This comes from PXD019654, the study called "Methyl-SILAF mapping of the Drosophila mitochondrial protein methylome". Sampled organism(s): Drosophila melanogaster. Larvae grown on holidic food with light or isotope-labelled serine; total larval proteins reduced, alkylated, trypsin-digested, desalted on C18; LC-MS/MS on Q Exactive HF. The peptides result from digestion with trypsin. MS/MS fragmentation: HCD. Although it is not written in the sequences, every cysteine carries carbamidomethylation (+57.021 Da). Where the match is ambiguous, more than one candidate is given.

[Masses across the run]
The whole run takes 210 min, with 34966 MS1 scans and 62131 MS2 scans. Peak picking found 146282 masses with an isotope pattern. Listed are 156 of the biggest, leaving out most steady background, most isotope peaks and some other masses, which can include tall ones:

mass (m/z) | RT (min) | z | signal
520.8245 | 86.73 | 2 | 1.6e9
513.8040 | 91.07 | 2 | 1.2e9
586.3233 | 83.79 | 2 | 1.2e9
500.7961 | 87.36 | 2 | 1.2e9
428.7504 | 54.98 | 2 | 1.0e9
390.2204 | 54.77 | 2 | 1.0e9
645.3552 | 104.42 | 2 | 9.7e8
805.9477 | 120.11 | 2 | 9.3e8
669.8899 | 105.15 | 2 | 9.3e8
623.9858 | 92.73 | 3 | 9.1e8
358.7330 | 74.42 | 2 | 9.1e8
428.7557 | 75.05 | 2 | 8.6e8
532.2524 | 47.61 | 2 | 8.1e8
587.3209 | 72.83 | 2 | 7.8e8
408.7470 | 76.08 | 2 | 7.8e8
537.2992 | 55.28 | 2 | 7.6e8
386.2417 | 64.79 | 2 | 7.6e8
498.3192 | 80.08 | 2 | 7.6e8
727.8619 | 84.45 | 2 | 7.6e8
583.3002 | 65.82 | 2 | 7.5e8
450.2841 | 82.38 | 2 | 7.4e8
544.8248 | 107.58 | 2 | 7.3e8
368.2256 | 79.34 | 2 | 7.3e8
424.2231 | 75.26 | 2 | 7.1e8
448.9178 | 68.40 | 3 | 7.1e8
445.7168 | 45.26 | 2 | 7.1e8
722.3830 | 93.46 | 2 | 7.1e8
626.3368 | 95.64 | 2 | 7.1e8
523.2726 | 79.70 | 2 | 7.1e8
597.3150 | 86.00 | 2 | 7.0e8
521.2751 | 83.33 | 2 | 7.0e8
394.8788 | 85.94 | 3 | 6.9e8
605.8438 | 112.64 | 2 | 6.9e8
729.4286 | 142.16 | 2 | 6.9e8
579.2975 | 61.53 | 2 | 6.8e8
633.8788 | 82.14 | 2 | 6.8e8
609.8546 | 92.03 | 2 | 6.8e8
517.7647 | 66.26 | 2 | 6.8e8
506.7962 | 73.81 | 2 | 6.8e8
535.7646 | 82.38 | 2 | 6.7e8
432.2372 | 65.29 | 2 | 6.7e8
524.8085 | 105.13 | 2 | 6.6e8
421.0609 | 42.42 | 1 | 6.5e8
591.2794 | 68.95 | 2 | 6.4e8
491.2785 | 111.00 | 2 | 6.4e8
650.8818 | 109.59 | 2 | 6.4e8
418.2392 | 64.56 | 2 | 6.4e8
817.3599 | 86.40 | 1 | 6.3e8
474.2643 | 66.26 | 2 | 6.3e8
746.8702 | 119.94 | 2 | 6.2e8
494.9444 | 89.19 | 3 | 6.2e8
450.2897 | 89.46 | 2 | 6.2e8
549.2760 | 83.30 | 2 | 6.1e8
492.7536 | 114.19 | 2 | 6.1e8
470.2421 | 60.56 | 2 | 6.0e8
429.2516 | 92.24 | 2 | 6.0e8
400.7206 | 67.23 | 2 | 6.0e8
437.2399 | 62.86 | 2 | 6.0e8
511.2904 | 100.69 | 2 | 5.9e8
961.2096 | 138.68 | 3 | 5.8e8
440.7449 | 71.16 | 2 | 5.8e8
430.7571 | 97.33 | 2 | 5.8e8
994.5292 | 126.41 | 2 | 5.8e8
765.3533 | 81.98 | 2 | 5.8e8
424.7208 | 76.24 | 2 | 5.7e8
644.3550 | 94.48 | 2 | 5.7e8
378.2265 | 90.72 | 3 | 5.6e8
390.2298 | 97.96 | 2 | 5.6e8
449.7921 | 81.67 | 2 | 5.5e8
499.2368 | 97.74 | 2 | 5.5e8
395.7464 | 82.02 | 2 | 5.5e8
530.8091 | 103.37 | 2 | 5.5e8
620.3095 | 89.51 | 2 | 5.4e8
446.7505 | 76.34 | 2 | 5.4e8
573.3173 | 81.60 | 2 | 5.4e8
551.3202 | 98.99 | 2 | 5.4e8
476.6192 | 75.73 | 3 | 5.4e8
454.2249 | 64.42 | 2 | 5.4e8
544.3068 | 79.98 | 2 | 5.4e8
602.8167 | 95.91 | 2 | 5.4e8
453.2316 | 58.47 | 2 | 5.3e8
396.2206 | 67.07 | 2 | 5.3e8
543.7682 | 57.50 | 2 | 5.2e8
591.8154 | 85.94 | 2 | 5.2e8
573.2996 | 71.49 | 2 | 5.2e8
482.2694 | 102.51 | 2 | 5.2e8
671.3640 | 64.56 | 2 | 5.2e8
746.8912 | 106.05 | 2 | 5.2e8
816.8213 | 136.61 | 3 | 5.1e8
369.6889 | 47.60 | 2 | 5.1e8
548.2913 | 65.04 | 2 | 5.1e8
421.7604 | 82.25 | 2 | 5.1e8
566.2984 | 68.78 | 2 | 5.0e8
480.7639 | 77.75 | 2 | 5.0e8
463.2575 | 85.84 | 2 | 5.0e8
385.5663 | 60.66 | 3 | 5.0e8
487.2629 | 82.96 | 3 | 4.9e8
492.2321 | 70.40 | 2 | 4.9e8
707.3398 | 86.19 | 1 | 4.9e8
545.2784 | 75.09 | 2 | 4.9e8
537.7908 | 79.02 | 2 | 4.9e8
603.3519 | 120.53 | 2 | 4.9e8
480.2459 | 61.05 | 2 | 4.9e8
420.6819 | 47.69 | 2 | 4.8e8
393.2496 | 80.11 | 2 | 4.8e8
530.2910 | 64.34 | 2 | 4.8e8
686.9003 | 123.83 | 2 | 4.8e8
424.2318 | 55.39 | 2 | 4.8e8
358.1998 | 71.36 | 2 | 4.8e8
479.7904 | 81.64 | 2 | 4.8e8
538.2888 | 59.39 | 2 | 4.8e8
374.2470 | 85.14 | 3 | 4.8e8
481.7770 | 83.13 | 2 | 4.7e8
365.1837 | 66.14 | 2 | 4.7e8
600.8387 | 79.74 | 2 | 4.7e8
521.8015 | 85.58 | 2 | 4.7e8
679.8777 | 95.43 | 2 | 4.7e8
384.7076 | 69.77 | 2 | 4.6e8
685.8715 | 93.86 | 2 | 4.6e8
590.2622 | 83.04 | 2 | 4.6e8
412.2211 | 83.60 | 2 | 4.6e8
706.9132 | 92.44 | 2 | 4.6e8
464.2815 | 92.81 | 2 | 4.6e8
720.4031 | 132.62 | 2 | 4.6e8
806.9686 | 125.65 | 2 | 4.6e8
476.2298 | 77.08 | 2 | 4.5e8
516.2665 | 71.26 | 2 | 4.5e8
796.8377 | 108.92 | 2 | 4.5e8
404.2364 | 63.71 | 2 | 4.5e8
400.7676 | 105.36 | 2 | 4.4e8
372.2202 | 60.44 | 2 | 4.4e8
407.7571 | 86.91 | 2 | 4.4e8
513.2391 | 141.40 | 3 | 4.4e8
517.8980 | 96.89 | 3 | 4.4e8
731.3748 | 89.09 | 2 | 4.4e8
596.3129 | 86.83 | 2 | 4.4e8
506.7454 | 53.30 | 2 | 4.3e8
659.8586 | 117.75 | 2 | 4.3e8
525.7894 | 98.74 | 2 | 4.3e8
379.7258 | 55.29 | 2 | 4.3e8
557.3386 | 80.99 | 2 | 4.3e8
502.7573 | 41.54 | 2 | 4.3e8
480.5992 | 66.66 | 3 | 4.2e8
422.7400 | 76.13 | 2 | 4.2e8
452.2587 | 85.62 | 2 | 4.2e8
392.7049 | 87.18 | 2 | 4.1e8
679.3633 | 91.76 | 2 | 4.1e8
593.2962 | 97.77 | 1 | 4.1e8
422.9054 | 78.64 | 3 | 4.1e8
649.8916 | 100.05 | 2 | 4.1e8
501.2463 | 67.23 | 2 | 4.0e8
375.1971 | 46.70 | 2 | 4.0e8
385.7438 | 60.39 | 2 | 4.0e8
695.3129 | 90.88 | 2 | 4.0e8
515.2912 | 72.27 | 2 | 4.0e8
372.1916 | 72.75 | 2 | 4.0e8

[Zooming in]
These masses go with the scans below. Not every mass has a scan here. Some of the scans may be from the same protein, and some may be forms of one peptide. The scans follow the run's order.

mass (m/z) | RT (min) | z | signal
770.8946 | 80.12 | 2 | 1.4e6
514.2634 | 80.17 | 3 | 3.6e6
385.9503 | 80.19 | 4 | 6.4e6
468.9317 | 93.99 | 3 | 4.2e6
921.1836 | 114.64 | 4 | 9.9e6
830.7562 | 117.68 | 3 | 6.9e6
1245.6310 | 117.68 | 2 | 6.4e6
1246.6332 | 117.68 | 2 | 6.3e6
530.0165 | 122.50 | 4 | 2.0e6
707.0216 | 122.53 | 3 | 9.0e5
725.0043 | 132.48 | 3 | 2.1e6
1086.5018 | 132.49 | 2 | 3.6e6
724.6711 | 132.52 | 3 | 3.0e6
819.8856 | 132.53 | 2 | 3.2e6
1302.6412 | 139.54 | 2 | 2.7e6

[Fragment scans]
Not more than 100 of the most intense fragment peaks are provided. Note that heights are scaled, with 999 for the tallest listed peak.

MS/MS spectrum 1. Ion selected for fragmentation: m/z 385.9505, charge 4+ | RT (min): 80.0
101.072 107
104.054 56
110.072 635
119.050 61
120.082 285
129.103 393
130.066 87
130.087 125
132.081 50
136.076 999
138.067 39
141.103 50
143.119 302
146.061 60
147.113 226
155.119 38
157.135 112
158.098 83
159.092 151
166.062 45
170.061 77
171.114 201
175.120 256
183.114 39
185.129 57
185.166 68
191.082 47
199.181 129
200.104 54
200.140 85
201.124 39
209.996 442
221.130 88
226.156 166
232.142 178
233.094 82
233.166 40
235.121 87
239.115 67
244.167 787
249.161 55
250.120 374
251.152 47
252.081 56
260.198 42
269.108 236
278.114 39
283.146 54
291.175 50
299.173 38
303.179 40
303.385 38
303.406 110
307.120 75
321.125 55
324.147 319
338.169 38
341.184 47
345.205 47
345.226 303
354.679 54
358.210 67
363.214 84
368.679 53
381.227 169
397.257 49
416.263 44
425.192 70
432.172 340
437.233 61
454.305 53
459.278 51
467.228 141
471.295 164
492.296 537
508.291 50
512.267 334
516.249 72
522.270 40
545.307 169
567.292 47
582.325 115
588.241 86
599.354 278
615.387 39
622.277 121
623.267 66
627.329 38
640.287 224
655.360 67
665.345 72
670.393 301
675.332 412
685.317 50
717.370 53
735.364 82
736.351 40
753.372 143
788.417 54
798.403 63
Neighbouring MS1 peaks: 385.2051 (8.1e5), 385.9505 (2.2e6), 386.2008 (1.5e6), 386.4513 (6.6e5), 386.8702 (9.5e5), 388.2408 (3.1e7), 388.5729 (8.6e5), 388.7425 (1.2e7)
Likeliest peptide: LWHTTNIYMHPK
Match probability: 0.99
Protein: Alanine--glyoxylate aminotransferase 2, mitochondrial (CG11241, Q95TT3)
Fragment assignments:
m/z 147.11: y1
m/z 244.17: y2
m/z 381.23: y3
m/z 512.27: y4
m/z 675.33: y5
m/z 338.17: y5++
m/z 788.42: y6
m/z 437.23: b3
m/z 753.37: b6
m/z 129.10: y1-H2O
m/z 130.09: y1-NH3
m/z 226.16: y2-H2O
m/z 363.21: y3-H2O
m/z 735.36: b6-H2O
m/z 736.35: b6-NH3
m/z 368.68: b6-NH3++
m/z 432.17: int. YMH
m/z 104.05: imm M
m/z 110.07: imm H
m/z 136.08: imm Y
m/z 159.09: imm W

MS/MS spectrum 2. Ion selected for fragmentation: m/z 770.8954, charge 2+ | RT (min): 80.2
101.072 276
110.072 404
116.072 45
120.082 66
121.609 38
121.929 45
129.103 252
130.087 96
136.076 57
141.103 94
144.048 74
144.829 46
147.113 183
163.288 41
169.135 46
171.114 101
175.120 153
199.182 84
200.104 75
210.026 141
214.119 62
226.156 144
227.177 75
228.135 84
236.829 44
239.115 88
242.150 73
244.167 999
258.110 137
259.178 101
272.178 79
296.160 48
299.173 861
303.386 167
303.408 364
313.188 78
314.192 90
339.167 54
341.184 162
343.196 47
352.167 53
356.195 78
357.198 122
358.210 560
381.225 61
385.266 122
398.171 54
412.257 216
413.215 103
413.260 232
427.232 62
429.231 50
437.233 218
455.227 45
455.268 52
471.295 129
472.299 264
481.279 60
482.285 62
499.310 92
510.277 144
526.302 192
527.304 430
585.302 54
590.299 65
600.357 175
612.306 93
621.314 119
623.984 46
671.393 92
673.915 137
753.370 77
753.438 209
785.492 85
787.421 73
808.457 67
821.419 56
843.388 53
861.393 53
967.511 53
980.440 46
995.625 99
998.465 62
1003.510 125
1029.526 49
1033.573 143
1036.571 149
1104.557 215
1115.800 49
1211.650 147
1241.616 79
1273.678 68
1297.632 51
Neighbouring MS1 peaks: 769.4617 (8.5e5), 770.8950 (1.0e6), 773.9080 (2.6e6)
Same neutral mass as scan 1, in a different charge state and at about the same time. Shared peaks include scan 1's b3, b6, y1, y2 and y3.
Likeliest peptide: LWHTTNIYMHPK
Match probability: 0.99
Protein: Alanine--glyoxylate aminotransferase 2, mitochondrial (CG11241, Q95TT3)
Fragment assignments:
m/z 147.11: y1
m/z 244.17: y2
m/z 381.23: y3
m/z 1003.51: y8
m/z 1104.56: y9
m/z 1241.62: y10
m/z 621.31: y10++
m/z 437.23: b3
m/z 753.37: b6
m/z 1029.53: b8
m/z 1297.63: b10
m/z 129.10: y1-H2O
m/z 130.09: y1-NH3
m/z 226.16: y2-H2O
m/z 612.31: y10-H2O++
m/z 272.18: a2
m/z 110.07: imm H
m/z 136.08: imm Y

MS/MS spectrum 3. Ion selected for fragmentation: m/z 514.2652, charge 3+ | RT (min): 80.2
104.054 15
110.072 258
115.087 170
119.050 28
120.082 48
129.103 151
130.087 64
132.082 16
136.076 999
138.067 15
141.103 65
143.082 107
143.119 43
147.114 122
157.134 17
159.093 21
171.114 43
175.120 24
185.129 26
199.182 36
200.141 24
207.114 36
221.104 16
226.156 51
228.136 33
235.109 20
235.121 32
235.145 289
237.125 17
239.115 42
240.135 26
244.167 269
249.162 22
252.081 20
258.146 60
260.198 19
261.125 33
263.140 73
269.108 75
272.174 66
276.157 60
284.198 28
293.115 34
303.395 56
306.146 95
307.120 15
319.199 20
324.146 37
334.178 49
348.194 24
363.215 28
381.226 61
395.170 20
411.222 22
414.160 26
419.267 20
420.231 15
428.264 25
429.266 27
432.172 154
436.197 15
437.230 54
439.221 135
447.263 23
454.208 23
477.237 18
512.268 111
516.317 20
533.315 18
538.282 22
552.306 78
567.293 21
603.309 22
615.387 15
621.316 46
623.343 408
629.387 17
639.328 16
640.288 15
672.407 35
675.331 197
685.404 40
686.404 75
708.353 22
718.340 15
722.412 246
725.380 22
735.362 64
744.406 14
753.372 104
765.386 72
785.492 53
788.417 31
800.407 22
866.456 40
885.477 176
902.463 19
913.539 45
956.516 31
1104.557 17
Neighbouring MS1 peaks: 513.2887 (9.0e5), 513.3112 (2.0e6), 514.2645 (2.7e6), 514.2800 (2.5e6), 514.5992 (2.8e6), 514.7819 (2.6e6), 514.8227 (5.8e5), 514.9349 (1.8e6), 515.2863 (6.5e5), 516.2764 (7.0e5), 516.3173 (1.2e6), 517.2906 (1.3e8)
Same neutral mass as scan 1, in a different charge state and at about the same time. The peaks in common include that scan's b3, b6, y1, y2, y3, y4, y5 and y6.
Likeliest peptide: LWHTTNIYMHPK
Match probability: 0.99
Protein: Alanine--glyoxylate aminotransferase 2, mitochondrial (CG11241, Q95TT3)
Fragment assignments:
m/z 147.11: y1
m/z 244.17: y2
m/z 381.23: y3
m/z 512.27: y4
m/z 675.33: y5
m/z 788.42: y6
m/z 902.46: y7
m/z 1104.56: y9
m/z 621.32: y10++
m/z 437.23: b3
m/z 538.28: b4
m/z 639.33: b5
m/z 753.37: b6
m/z 866.46: b7
m/z 129.10: y1-H2O
m/z 130.09: y1-NH3
m/z 226.16: y2-H2O
m/z 363.22: y3-H2O
m/z 735.36: b6-H2O
m/z 272.17: a2
m/z 725.38: a6
m/z 432.17: int. YMH
m/z 454.21: int. HTTN
m/z 104.05: imm M
m/z 110.07: imm H
m/z 136.08: imm Y
m/z 159.09: imm W
Likely interfering peptide: AAYVALYEK [z=2] - b2 143.08, y2 276.16, b3 306.15, y3 439.22, y4 552.31, y5 623.34, y6 722.41, y7 885.48, y8 956.52

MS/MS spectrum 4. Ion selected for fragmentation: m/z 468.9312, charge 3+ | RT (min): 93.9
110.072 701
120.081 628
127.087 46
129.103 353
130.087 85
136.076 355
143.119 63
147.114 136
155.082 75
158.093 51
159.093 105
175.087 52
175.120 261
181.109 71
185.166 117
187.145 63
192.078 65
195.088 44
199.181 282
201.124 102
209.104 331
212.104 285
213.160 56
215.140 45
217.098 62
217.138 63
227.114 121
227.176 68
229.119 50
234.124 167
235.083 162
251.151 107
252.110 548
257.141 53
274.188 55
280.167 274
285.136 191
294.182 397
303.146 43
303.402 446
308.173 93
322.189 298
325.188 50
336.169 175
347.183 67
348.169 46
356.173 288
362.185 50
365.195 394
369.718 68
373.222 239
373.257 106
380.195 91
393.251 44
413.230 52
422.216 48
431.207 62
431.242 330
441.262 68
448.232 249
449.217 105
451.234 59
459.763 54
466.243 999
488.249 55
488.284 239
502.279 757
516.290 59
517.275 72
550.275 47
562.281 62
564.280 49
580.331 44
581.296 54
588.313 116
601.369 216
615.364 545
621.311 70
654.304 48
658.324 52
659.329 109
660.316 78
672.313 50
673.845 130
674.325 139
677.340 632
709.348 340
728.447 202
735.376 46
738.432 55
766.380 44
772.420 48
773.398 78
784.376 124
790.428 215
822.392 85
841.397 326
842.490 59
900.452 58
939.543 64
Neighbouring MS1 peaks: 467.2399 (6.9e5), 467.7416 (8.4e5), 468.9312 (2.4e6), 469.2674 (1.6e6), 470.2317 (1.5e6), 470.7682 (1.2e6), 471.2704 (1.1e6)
Likeliest peptide: NHLTPNLLAHFK
Match probability: 0.99
Protein: a variant or close relative of Alanine--glyoxylate aminotransferase 2, mitochondrial (CG11241, Q95TT3)
Fragment assignments:
m/z 147.11: y1
m/z 294.18: y2
m/z 431.24: y3
m/z 502.28: y4
m/z 615.36: y5
m/z 728.45: y6
m/z 842.49: y7
m/z 939.54: y8
m/z 252.11: b2
m/z 365.20: b3
m/z 466.24: b4
m/z 677.34: b6
m/z 790.43: b7
m/z 129.10: y1-H2O
m/z 130.09: y1-NH3
m/z 413.23: y3-H2O
m/z 235.08: b2-NH3
m/z 347.18: b3-H2O
m/z 348.17: b3-NH3
m/z 448.23: b4-H2O
m/z 449.22: b4-NH3
m/z 659.33: b6-H2O
m/z 660.32: b6-NH3
m/z 772.42: b7-H2O
m/z 773.40: b7-NH3
m/z 181.11: int. AH-CO
m/z 187.15: int. LT-CO
m/z 199.18: int. LL-CO
m/z 209.10: int. AH
m/z 212.10: int. PN
m/z 215.14: int. LT
m/z 227.18: int. LL
m/z 251.15: int. HL
m/z 257.14: int. HF-CO
m/z 285.14: int. HF
m/z 322.19: int. LAH
m/z 325.19: int. PNL
m/z 356.17: int. AHF
m/z 110.07: imm H
m/z 120.08: imm F

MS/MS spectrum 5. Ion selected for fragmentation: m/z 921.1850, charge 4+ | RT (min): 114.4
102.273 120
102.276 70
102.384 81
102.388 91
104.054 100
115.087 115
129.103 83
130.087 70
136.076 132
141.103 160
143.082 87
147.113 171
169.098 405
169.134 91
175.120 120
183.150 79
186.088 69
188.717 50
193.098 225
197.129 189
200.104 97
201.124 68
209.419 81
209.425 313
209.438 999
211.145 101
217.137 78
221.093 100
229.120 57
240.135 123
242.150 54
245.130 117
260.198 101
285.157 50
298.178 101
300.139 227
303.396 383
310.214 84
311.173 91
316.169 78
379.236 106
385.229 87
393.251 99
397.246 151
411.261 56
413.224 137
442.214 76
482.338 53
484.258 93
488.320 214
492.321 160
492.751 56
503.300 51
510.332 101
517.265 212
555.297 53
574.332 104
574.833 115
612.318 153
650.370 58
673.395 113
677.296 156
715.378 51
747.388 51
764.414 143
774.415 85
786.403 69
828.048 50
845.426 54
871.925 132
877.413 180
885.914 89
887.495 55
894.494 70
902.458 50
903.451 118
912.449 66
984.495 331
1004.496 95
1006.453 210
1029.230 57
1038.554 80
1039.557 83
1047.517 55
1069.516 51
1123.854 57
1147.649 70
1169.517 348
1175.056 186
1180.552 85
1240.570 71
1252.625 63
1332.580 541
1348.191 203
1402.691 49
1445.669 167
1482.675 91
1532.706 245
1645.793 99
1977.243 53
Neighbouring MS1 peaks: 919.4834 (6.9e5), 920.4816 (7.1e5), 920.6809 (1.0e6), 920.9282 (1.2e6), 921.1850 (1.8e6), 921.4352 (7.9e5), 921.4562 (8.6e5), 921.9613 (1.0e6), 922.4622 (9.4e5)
Likeliest peptide: AAPAMIAQMQGEMPDCNHRPAAYEGSTYEQILK via the M+3 peak
Match probability: 0.90
Protein: Alanine--glyoxylate aminotransferase 2, mitochondrial (CG11241, Q95TT3)
Fragment assignments:
m/z 147.11: y1
m/z 260.20: y2
m/z 894.49: y7
m/z 1038.55: y9
m/z 1175.06: y20++
m/z 1240.57: y21++
m/z 143.08: b2
m/z 240.14: b3
m/z 311.17: b4
m/z 442.21: b5
m/z 555.30: b6
m/z 129.10: y1-H2O
m/z 130.09: y1-NH3
m/z 115.09: a2
m/z 104.05: imm M
m/z 136.08: imm Y
m/z 1039.56: y9 iso1

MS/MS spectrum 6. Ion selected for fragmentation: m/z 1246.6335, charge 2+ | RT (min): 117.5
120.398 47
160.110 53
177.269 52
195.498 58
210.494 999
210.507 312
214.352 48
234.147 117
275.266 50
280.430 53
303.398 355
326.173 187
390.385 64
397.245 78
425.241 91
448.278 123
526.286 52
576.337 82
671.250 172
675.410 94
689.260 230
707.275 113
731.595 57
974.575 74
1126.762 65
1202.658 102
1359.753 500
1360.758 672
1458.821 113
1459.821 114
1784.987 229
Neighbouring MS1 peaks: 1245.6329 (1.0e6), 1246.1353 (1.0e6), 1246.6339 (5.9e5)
Likeliest peptide: TDMGGSSAPLDVPTSTGQIVQTISK via the M+2 peak
Match probability: 0.90
Protein: LD36273p (sni, Q9W3H4)
Fragment assignments:
m/z 234.15: y2
m/z 448.28: y4
m/z 576.34: y5
m/z 675.41: y6
m/z 1359.75: y13
m/z 1458.82: y14
m/z 707.28: b8
m/z 689.26: b8-H2O
m/z 326.17: int. PLD
m/z 425.24: int. PLDV
m/z 1360.76: y13 iso1
m/z 1459.82: y14 iso1

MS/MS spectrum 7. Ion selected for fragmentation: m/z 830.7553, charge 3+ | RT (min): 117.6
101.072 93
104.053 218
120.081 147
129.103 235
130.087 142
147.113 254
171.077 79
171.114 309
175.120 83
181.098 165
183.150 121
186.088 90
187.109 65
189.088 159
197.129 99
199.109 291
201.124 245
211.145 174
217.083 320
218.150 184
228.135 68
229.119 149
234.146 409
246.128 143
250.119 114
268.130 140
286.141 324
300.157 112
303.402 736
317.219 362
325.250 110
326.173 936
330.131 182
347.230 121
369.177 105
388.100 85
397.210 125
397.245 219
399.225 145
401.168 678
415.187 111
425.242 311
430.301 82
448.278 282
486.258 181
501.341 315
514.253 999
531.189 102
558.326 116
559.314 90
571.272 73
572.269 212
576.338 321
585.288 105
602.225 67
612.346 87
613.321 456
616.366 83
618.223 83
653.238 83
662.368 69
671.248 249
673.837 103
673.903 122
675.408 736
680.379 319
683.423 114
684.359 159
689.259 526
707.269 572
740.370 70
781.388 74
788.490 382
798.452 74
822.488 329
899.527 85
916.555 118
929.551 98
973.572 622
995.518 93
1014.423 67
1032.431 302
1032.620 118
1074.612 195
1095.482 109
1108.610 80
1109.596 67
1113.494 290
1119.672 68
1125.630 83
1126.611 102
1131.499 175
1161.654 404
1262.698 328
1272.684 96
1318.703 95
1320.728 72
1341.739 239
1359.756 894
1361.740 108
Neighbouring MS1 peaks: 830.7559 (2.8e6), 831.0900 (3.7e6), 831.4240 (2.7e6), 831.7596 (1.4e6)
Likeliest peptide: TDMGGSSAPLDVPTSTGQIVQTISK
Match probability: 0.99
Protein: LD36273p (sni, Q9W3H4)
Fragment assignments:
m/z 147.11: y1
m/z 234.15: y2
m/z 347.23: y3
m/z 448.28: y4
m/z 576.34: y5
m/z 675.41: y6
m/z 788.49: y7
m/z 916.56: y8
m/z 973.57: y9
m/z 1074.61: y10
m/z 1161.65: y11
m/z 1262.70: y12
m/z 1359.76: y13
m/z 680.38: y13++
m/z 217.08: b2
m/z 707.27: b8
m/z 1032.43: b11
m/z 1131.50: b12
m/z 129.10: y1-H2O
m/z 130.09: y1-NH3
m/z 558.33: y5-H2O
m/z 559.31: y5-NH3
m/z 899.53: y8-NH3
m/z 1341.74: y13-H2O
m/z 531.19: b6-H2O
m/z 618.22: b7-H2O
m/z 689.26: b8-H2O
m/z 1014.42: b11-H2O
m/z 1113.49: b12-H2O
m/z 189.09: a2
m/z 171.11: int. PT-CO
m/z 181.10: int. PT-H2O
m/z 183.15: int. PL-CO
m/z 186.09: int. GQ
m/z 197.13: int. VP
m/z 199.11: int. PT
m/z 201.12: int. IS
m/z 211.15: int. PL
m/z 228.14: int. VQ
m/z 229.12: int. LD
m/z 268.13: int. PTS-H2O
m/z 286.14: int. PTS
m/z 326.17: int. PLD
m/z 397.21: int. APLD
m/z 425.24: int. PLDV
m/z 572.27: int. PTSTGQ
m/z 101.07: imm Q
m/z 104.05: imm M

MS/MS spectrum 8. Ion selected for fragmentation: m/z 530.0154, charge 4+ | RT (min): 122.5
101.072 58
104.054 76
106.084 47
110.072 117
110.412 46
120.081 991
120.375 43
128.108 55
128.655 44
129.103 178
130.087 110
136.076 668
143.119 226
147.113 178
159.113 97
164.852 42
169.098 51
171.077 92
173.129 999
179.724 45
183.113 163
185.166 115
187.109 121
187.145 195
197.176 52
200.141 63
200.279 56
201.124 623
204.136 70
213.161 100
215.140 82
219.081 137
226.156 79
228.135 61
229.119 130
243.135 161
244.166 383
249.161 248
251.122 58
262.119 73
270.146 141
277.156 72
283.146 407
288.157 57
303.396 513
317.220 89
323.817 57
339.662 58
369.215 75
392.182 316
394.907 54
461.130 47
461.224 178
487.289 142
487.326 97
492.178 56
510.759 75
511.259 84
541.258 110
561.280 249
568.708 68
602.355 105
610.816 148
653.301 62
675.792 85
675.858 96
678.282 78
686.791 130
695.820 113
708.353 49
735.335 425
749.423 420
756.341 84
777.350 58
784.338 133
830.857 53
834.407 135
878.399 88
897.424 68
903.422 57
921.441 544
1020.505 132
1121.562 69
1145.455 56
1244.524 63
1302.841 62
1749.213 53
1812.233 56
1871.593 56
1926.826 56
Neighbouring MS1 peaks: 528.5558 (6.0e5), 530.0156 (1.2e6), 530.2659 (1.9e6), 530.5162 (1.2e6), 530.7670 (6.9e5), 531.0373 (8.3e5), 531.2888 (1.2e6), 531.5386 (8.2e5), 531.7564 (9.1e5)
Likeliest peptide: YLDMFGGIVTVSVGHCHPK
Match probability: 0.99
Protein: Alanine--glyoxylate aminotransferase 2, mitochondrial (CG11241, Q95TT3)
Fragment assignments:
m/z 147.11: y1
m/z 244.17: y2
m/z 541.26: y4
m/z 339.66: y5++
m/z 735.34: y6
m/z 834.41: y7
m/z 921.44: y8
m/z 461.22: y8++
m/z 1020.51: y9
m/z 510.76: y9++
m/z 1121.56: y10
m/z 561.28: y10++
m/z 610.82: y11++
m/z 277.16: b2
m/z 392.18: b3
m/z 784.34: b7
m/z 897.42: b8
m/z 129.10: y1-H2O
m/z 130.09: y1-NH3
m/z 226.16: y2-H2O
m/z 903.42: y8-H2O
m/z 249.16: a2
m/z 756.34: a7
m/z 159.11: int. VS-CO
m/z 169.10: int. VS-H2O
m/z 173.13: int. VT-CO
m/z 183.11: int. VT-H2O
m/z 185.17: int. IV-CO
m/z 187.11: int. VS
m/z 201.12: int. VT
m/z 213.16: int. IV
m/z 228.14: int. GGI
m/z 229.12: int. LD
m/z 262.12: int. FGG
m/z 270.15: int. TVS-H2O
m/z 288.16: int. TVS
m/z 492.18: int. GHCH
m/z 104.05: imm M
m/z 110.07: imm H
m/z 120.08: imm F
m/z 136.08: imm Y
m/z 511.26: y9++ iso1

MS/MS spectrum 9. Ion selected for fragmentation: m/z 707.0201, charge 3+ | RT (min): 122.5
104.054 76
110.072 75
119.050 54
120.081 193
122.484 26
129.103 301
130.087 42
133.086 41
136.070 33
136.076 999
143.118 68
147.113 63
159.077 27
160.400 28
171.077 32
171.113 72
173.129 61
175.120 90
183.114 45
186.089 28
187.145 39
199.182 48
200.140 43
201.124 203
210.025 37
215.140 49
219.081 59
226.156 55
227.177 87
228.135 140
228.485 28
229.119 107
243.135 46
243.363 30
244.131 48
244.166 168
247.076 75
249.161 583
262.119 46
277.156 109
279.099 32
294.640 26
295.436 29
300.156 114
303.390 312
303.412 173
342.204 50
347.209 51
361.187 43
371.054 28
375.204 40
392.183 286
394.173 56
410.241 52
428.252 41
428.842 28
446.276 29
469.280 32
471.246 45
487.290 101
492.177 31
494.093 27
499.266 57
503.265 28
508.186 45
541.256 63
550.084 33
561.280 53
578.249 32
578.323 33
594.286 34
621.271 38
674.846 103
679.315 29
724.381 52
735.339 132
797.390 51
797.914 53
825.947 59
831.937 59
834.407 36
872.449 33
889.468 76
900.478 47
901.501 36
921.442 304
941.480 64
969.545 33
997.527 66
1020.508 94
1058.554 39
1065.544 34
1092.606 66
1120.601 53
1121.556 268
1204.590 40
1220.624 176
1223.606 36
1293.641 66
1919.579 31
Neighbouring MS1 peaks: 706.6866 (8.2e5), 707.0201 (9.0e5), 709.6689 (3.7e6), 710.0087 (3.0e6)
Likeliest peptide: YLDMFGGIVTVSVGHCHPK via the M+2 peak
Match probability: 0.99
Protein: Alanine--glyoxylate aminotransferase 2, mitochondrial (CG11241, Q95TT3)
Fragment assignments:
m/z 147.11: y1
m/z 244.17: y2
m/z 541.26: y4
m/z 735.34: y6
m/z 834.41: y7
m/z 921.44: y8
m/z 1020.51: y9
m/z 1121.56: y10
m/z 561.28: y10++
m/z 1220.62: y11
m/z 724.38: y14++
m/z 797.91: y15++
m/z 277.16: b2
m/z 392.18: b3
m/z 129.10: y1-H2O
m/z 130.09: y1-NH3
m/z 226.16: y2-H2O
m/z 249.16: a2
m/z 143.12: int. GI-CO
m/z 171.11: int. GI
m/z 173.13: int. VT-CO
m/z 183.11: int. VT-H2O
m/z 201.12: int. VT
m/z 219.08: int. DM-CO
m/z 228.14: int. GGI
m/z 229.12: int. LD
m/z 244.13: int. SVG
m/z 247.08: int. DM
m/z 262.12: int. FGG
m/z 375.20: int. FGGI
m/z 492.18: int. GHCH
m/z 104.05: imm M
m/z 110.07: imm H
m/z 120.08: imm F
m/z 136.08: imm Y

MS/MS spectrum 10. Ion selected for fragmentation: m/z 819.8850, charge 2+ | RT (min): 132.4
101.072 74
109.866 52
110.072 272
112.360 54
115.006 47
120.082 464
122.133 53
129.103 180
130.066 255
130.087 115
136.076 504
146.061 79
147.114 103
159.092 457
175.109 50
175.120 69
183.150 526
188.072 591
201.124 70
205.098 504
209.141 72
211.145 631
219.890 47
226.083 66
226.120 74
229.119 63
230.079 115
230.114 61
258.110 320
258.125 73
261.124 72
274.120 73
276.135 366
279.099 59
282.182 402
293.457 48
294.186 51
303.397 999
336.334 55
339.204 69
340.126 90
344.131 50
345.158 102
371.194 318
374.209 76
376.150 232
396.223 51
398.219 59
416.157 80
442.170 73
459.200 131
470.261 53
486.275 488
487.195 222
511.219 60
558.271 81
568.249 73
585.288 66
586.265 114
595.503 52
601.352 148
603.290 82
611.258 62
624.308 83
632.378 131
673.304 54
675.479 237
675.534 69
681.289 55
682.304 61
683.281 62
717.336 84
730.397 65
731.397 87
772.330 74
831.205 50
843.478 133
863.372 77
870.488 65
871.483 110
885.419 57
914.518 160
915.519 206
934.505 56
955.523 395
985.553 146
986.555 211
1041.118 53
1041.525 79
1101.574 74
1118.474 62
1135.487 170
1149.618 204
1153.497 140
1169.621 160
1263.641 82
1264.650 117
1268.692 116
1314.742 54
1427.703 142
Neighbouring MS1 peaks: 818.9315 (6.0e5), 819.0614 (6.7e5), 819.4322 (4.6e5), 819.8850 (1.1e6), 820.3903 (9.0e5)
Likeliest peptide: QNGGFVNYDGTPLAW
Match probability: 0.90
Protein: LD36273p (sni, Q9W3H4)
Fragment assignments:
m/z 205.10: y1
m/z 276.14: y2
m/z 486.28: y4
m/z 603.29: b6
m/z 717.34: b7
m/z 1153.50: b11
m/z 258.13: y2-H2O
m/z 226.08: b2-NH3
m/z 340.13: b4-NH3
m/z 487.20: b5-NH3
m/z 585.29: b6-H2O
m/z 586.27: b6-NH3
m/z 863.37: b8-NH3
m/z 1135.49: b11-H2O
m/z 101.07: a1
m/z 282.18: int. PLA
m/z 120.08: imm F
m/z 136.08: imm Y
m/z 159.09: imm W

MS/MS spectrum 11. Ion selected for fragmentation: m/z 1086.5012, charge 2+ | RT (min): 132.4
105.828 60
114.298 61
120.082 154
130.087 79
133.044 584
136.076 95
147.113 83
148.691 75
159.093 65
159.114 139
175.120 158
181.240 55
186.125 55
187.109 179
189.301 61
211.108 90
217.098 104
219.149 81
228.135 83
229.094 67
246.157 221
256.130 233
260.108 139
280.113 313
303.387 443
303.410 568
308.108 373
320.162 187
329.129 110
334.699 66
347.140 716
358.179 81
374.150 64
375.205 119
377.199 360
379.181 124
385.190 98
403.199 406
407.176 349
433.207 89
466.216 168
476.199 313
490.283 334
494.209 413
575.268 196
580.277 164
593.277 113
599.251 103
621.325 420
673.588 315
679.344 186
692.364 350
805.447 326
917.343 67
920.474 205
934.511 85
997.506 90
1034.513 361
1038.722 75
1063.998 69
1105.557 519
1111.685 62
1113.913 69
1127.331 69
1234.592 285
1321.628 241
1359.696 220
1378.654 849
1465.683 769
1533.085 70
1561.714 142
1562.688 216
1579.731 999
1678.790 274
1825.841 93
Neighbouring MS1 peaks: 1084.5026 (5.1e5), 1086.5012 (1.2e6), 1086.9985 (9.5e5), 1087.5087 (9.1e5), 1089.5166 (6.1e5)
Likeliest peptide: SVCFVNSGSEANDLAMLMAR
Match probability: 0.99
Protein: Alanine--glyoxylate aminotransferase 2, mitochondrial (CG11241, Q95TT3)
Fragment assignments:
m/z 175.12: y1
m/z 246.16: y2
m/z 377.20: y3
m/z 490.28: y4
m/z 621.33: y5
m/z 692.36: y6
m/z 805.45: y7
m/z 920.47: y8
m/z 1034.51: y9
m/z 1105.56: y10
m/z 1234.59: y11
m/z 1321.63: y12
m/z 1378.65: y13
m/z 1465.68: y14
m/z 1579.73: y15
m/z 1678.79: y16
m/z 187.11: b2
m/z 347.14: b3
m/z 494.21: b4
m/z 593.28: b5
m/z 1561.71: y15-H2O
m/z 1562.69: y15-NH3
m/z 329.13: b3-H2O
m/z 476.20: b4-H2O
m/z 575.27: b5-H2O
m/z 159.11: a2
m/z 466.22: a4
m/z 260.11: int. VC
m/z 280.11: int. CF-CO
m/z 308.11: int. CF
m/z 407.18: int. VCF
m/z 120.08: imm F
m/z 133.04: imm C(cam)

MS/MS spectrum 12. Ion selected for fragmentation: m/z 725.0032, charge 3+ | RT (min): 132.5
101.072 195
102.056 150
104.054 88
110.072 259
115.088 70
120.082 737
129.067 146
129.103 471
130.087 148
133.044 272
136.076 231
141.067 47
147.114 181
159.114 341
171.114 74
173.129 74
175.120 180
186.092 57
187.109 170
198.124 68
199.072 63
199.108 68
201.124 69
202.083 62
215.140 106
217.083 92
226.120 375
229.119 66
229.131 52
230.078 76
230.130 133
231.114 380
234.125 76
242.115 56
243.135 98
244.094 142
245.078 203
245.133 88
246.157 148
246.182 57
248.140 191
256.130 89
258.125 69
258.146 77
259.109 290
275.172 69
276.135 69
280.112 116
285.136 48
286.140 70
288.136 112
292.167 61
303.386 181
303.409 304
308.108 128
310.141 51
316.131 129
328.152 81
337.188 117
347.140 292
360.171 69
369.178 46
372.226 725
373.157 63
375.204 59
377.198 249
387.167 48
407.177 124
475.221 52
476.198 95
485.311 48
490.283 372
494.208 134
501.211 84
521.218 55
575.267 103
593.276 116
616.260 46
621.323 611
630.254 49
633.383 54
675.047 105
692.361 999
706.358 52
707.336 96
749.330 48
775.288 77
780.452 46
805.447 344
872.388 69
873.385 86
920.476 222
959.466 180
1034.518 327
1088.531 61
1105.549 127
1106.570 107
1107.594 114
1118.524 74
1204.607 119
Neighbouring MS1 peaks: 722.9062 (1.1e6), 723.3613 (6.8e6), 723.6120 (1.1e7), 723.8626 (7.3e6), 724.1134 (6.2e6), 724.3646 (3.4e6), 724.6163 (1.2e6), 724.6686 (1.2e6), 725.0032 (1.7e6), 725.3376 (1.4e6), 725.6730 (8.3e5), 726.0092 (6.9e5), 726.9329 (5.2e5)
Likeliest peptide: SVCFVNSGSEANDLAMLMAR via the M+1 peak
Match probability: 0.85
Lower-ranked matches: SVCFVN(deam)SGSEANDLAMLMAR, 0.10
The extra dalton could be deamidation or an isotope peak.
Protein: Alanine--glyoxylate aminotransferase 2, mitochondrial (CG11241, Q95TT3)
Fragment assignments (first sequence):
m/z 175.12: y1
m/z 246.16: y2
m/z 377.20: y3
m/z 490.28: y4
m/z 621.32: y5
m/z 692.36: y6
m/z 805.45: y7
m/z 920.48: y8
m/z 1034.52: y9
m/z 1105.55: y10
m/z 187.11: b2
m/z 347.14: b3
m/z 494.21: b4
m/z 593.28: b5
m/z 229.13: y2-NH3
m/z 360.17: y3-NH3
m/z 1088.53: y10-NH3
m/z 476.20: b4-H2O
m/z 575.27: b5-H2O
m/z 159.11: a2
m/z 407.18: int. VCF
m/z 521.22: int. CFVN
m/z 102.06: imm E
m/z 104.05: imm M
m/z 120.08: imm F
m/z 133.04: imm C(cam)

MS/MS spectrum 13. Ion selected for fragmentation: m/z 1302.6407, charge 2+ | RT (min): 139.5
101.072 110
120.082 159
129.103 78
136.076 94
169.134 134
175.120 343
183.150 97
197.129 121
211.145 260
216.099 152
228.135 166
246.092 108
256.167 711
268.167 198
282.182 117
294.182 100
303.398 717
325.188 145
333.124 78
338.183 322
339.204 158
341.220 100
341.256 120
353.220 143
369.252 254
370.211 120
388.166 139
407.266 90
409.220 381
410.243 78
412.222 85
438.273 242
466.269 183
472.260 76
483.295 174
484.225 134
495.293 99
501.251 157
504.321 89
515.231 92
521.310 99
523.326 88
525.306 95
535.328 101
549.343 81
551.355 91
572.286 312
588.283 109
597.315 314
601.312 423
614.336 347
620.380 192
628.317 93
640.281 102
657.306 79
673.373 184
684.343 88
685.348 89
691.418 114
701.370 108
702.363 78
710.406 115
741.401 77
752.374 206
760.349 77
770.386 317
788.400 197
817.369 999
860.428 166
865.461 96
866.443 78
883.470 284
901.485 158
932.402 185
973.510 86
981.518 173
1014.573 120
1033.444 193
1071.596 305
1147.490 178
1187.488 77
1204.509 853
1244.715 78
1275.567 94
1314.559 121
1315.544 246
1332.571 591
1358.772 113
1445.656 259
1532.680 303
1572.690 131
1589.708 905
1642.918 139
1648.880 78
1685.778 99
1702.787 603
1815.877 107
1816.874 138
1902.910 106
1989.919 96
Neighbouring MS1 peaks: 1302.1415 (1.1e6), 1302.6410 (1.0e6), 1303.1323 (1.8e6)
Likeliest peptide: AAIINMSSILGSIQGNTDGGMYAYR via the M+1 peak
Match probability: 0.99
Protein: LD36273p (sni, Q9W3H4)
Fragment assignments:
m/z 175.12: y1
m/z 338.18: y2
m/z 409.22: y3
m/z 572.29: y4
m/z 760.35: y6
m/z 817.37: y7
m/z 932.40: y8
m/z 1033.44: y9
m/z 1147.49: y10
m/z 1204.51: y11
m/z 1332.57: y12
m/z 1445.66: y13
m/z 1532.68: y14
m/z 1589.71: y15
m/z 1702.79: y16
m/z 1815.88: y17
m/z 1902.91: y18
m/z 256.17: b3
m/z 369.25: b4
m/z 483.30: b5
m/z 614.34: b6
m/z 701.37: b7
m/z 788.40: b8
m/z 901.49: b9
m/z 1014.57: b10
m/z 1071.60: b11
m/z 1187.49: y11-NH3
m/z 1314.56: y12-H2O
m/z 1315.54: y12-NH3
m/z 1572.69: y15-NH3
m/z 1685.78: y16-NH3
m/z 466.27: b5-NH3
m/z 597.32: b6-NH3
m/z 684.34: b7-NH3
m/z 770.39: b8-H2O
m/z 883.47: b9-H2O
m/z 341.26: a4
m/z 673.37: a7
m/z 216.10: int. NT
m/z 228.14: int. IN
m/z 246.09: int. NM
m/z 333.12: int. NMS
m/z 341.22: int. IIN
m/z 472.26: int. IINM
m/z 101.07: imm Q
m/z 136.08: imm Y
m/z 685.35: b7-NH3 iso1
m/z 1816.87: y17 iso1

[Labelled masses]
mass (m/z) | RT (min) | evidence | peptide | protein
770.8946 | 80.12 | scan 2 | LWHTTNIYMHPK | Alanine--glyoxylate aminotransferase 2, mitochondrial (Q95TT3)
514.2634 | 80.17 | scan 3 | LWHTTNIYMHPK | Alanine--glyoxylate aminotransferase 2, mitochondrial (Q95TT3)
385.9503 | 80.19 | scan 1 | LWHTTNIYMHPK | Alanine--glyoxylate aminotransferase 2, mitochondrial (Q95TT3)
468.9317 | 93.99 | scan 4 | NHLTPNLLAHFK | a variant or close relative of Alanine--glyoxylate aminotransferase 2, mitochondrial (Q95TT3)
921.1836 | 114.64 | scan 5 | AAPAMIAQMQGEMPDCNHRPAAYEGSTYEQILK via the M+3 peak | Alanine--glyoxylate aminotransferase 2, mitochondrial (Q95TT3)
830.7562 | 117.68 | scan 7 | TDMGGSSAPLDVPTSTGQIVQTISK | sni
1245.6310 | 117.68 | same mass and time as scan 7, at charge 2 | TDMGGSSAPLDVPTSTGQIVQTISK | sni
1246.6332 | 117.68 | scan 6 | TDMGGSSAPLDVPTSTGQIVQTISK via the M+2 peak | sni
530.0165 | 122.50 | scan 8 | YLDMFGGIVTVSVGHCHPK | Alanine--glyoxylate aminotransferase 2, mitochondrial (Q95TT3)
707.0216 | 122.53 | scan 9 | YLDMFGGIVTVSVGHCHPK via the M+2 peak | Alanine--glyoxylate aminotransferase 2, mitochondrial (Q95TT3)
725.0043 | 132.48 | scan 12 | SVCFVNSGSEANDLAMLMAR via the M+1 peak | Alanine--glyoxylate aminotransferase 2, mitochondrial (Q95TT3)
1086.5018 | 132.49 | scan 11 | SVCFVNSGSEANDLAMLMAR | Alanine--glyoxylate aminotransferase 2, mitochondrial (Q95TT3)
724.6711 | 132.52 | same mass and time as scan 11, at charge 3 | SVCFVNSGSEANDLAMLMAR | Alanine--glyoxylate aminotransferase 2, mitochondrial (Q95TT3)
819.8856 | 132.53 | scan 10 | QNGGFVNYDGTPLAW | sni
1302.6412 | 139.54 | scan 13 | AAIINMSSILGSIQGNTDGGMYAYR via the M+1 peak | sni

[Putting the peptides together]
- Scans 1, 2, 3, 4, 5, 8, 9, 11 and 12: 5 peptides of Alanine--glyoxylate aminotransferase 2, mitochondrial (CG11241, Q95TT3) or of its close relatives.
- Scans 6, 7, 10 and 13: 3 peptides of LD36273p (sni, Q9W3H4). These scans cover residues 146-170, 204-228 and 233-247 of its 247 residues.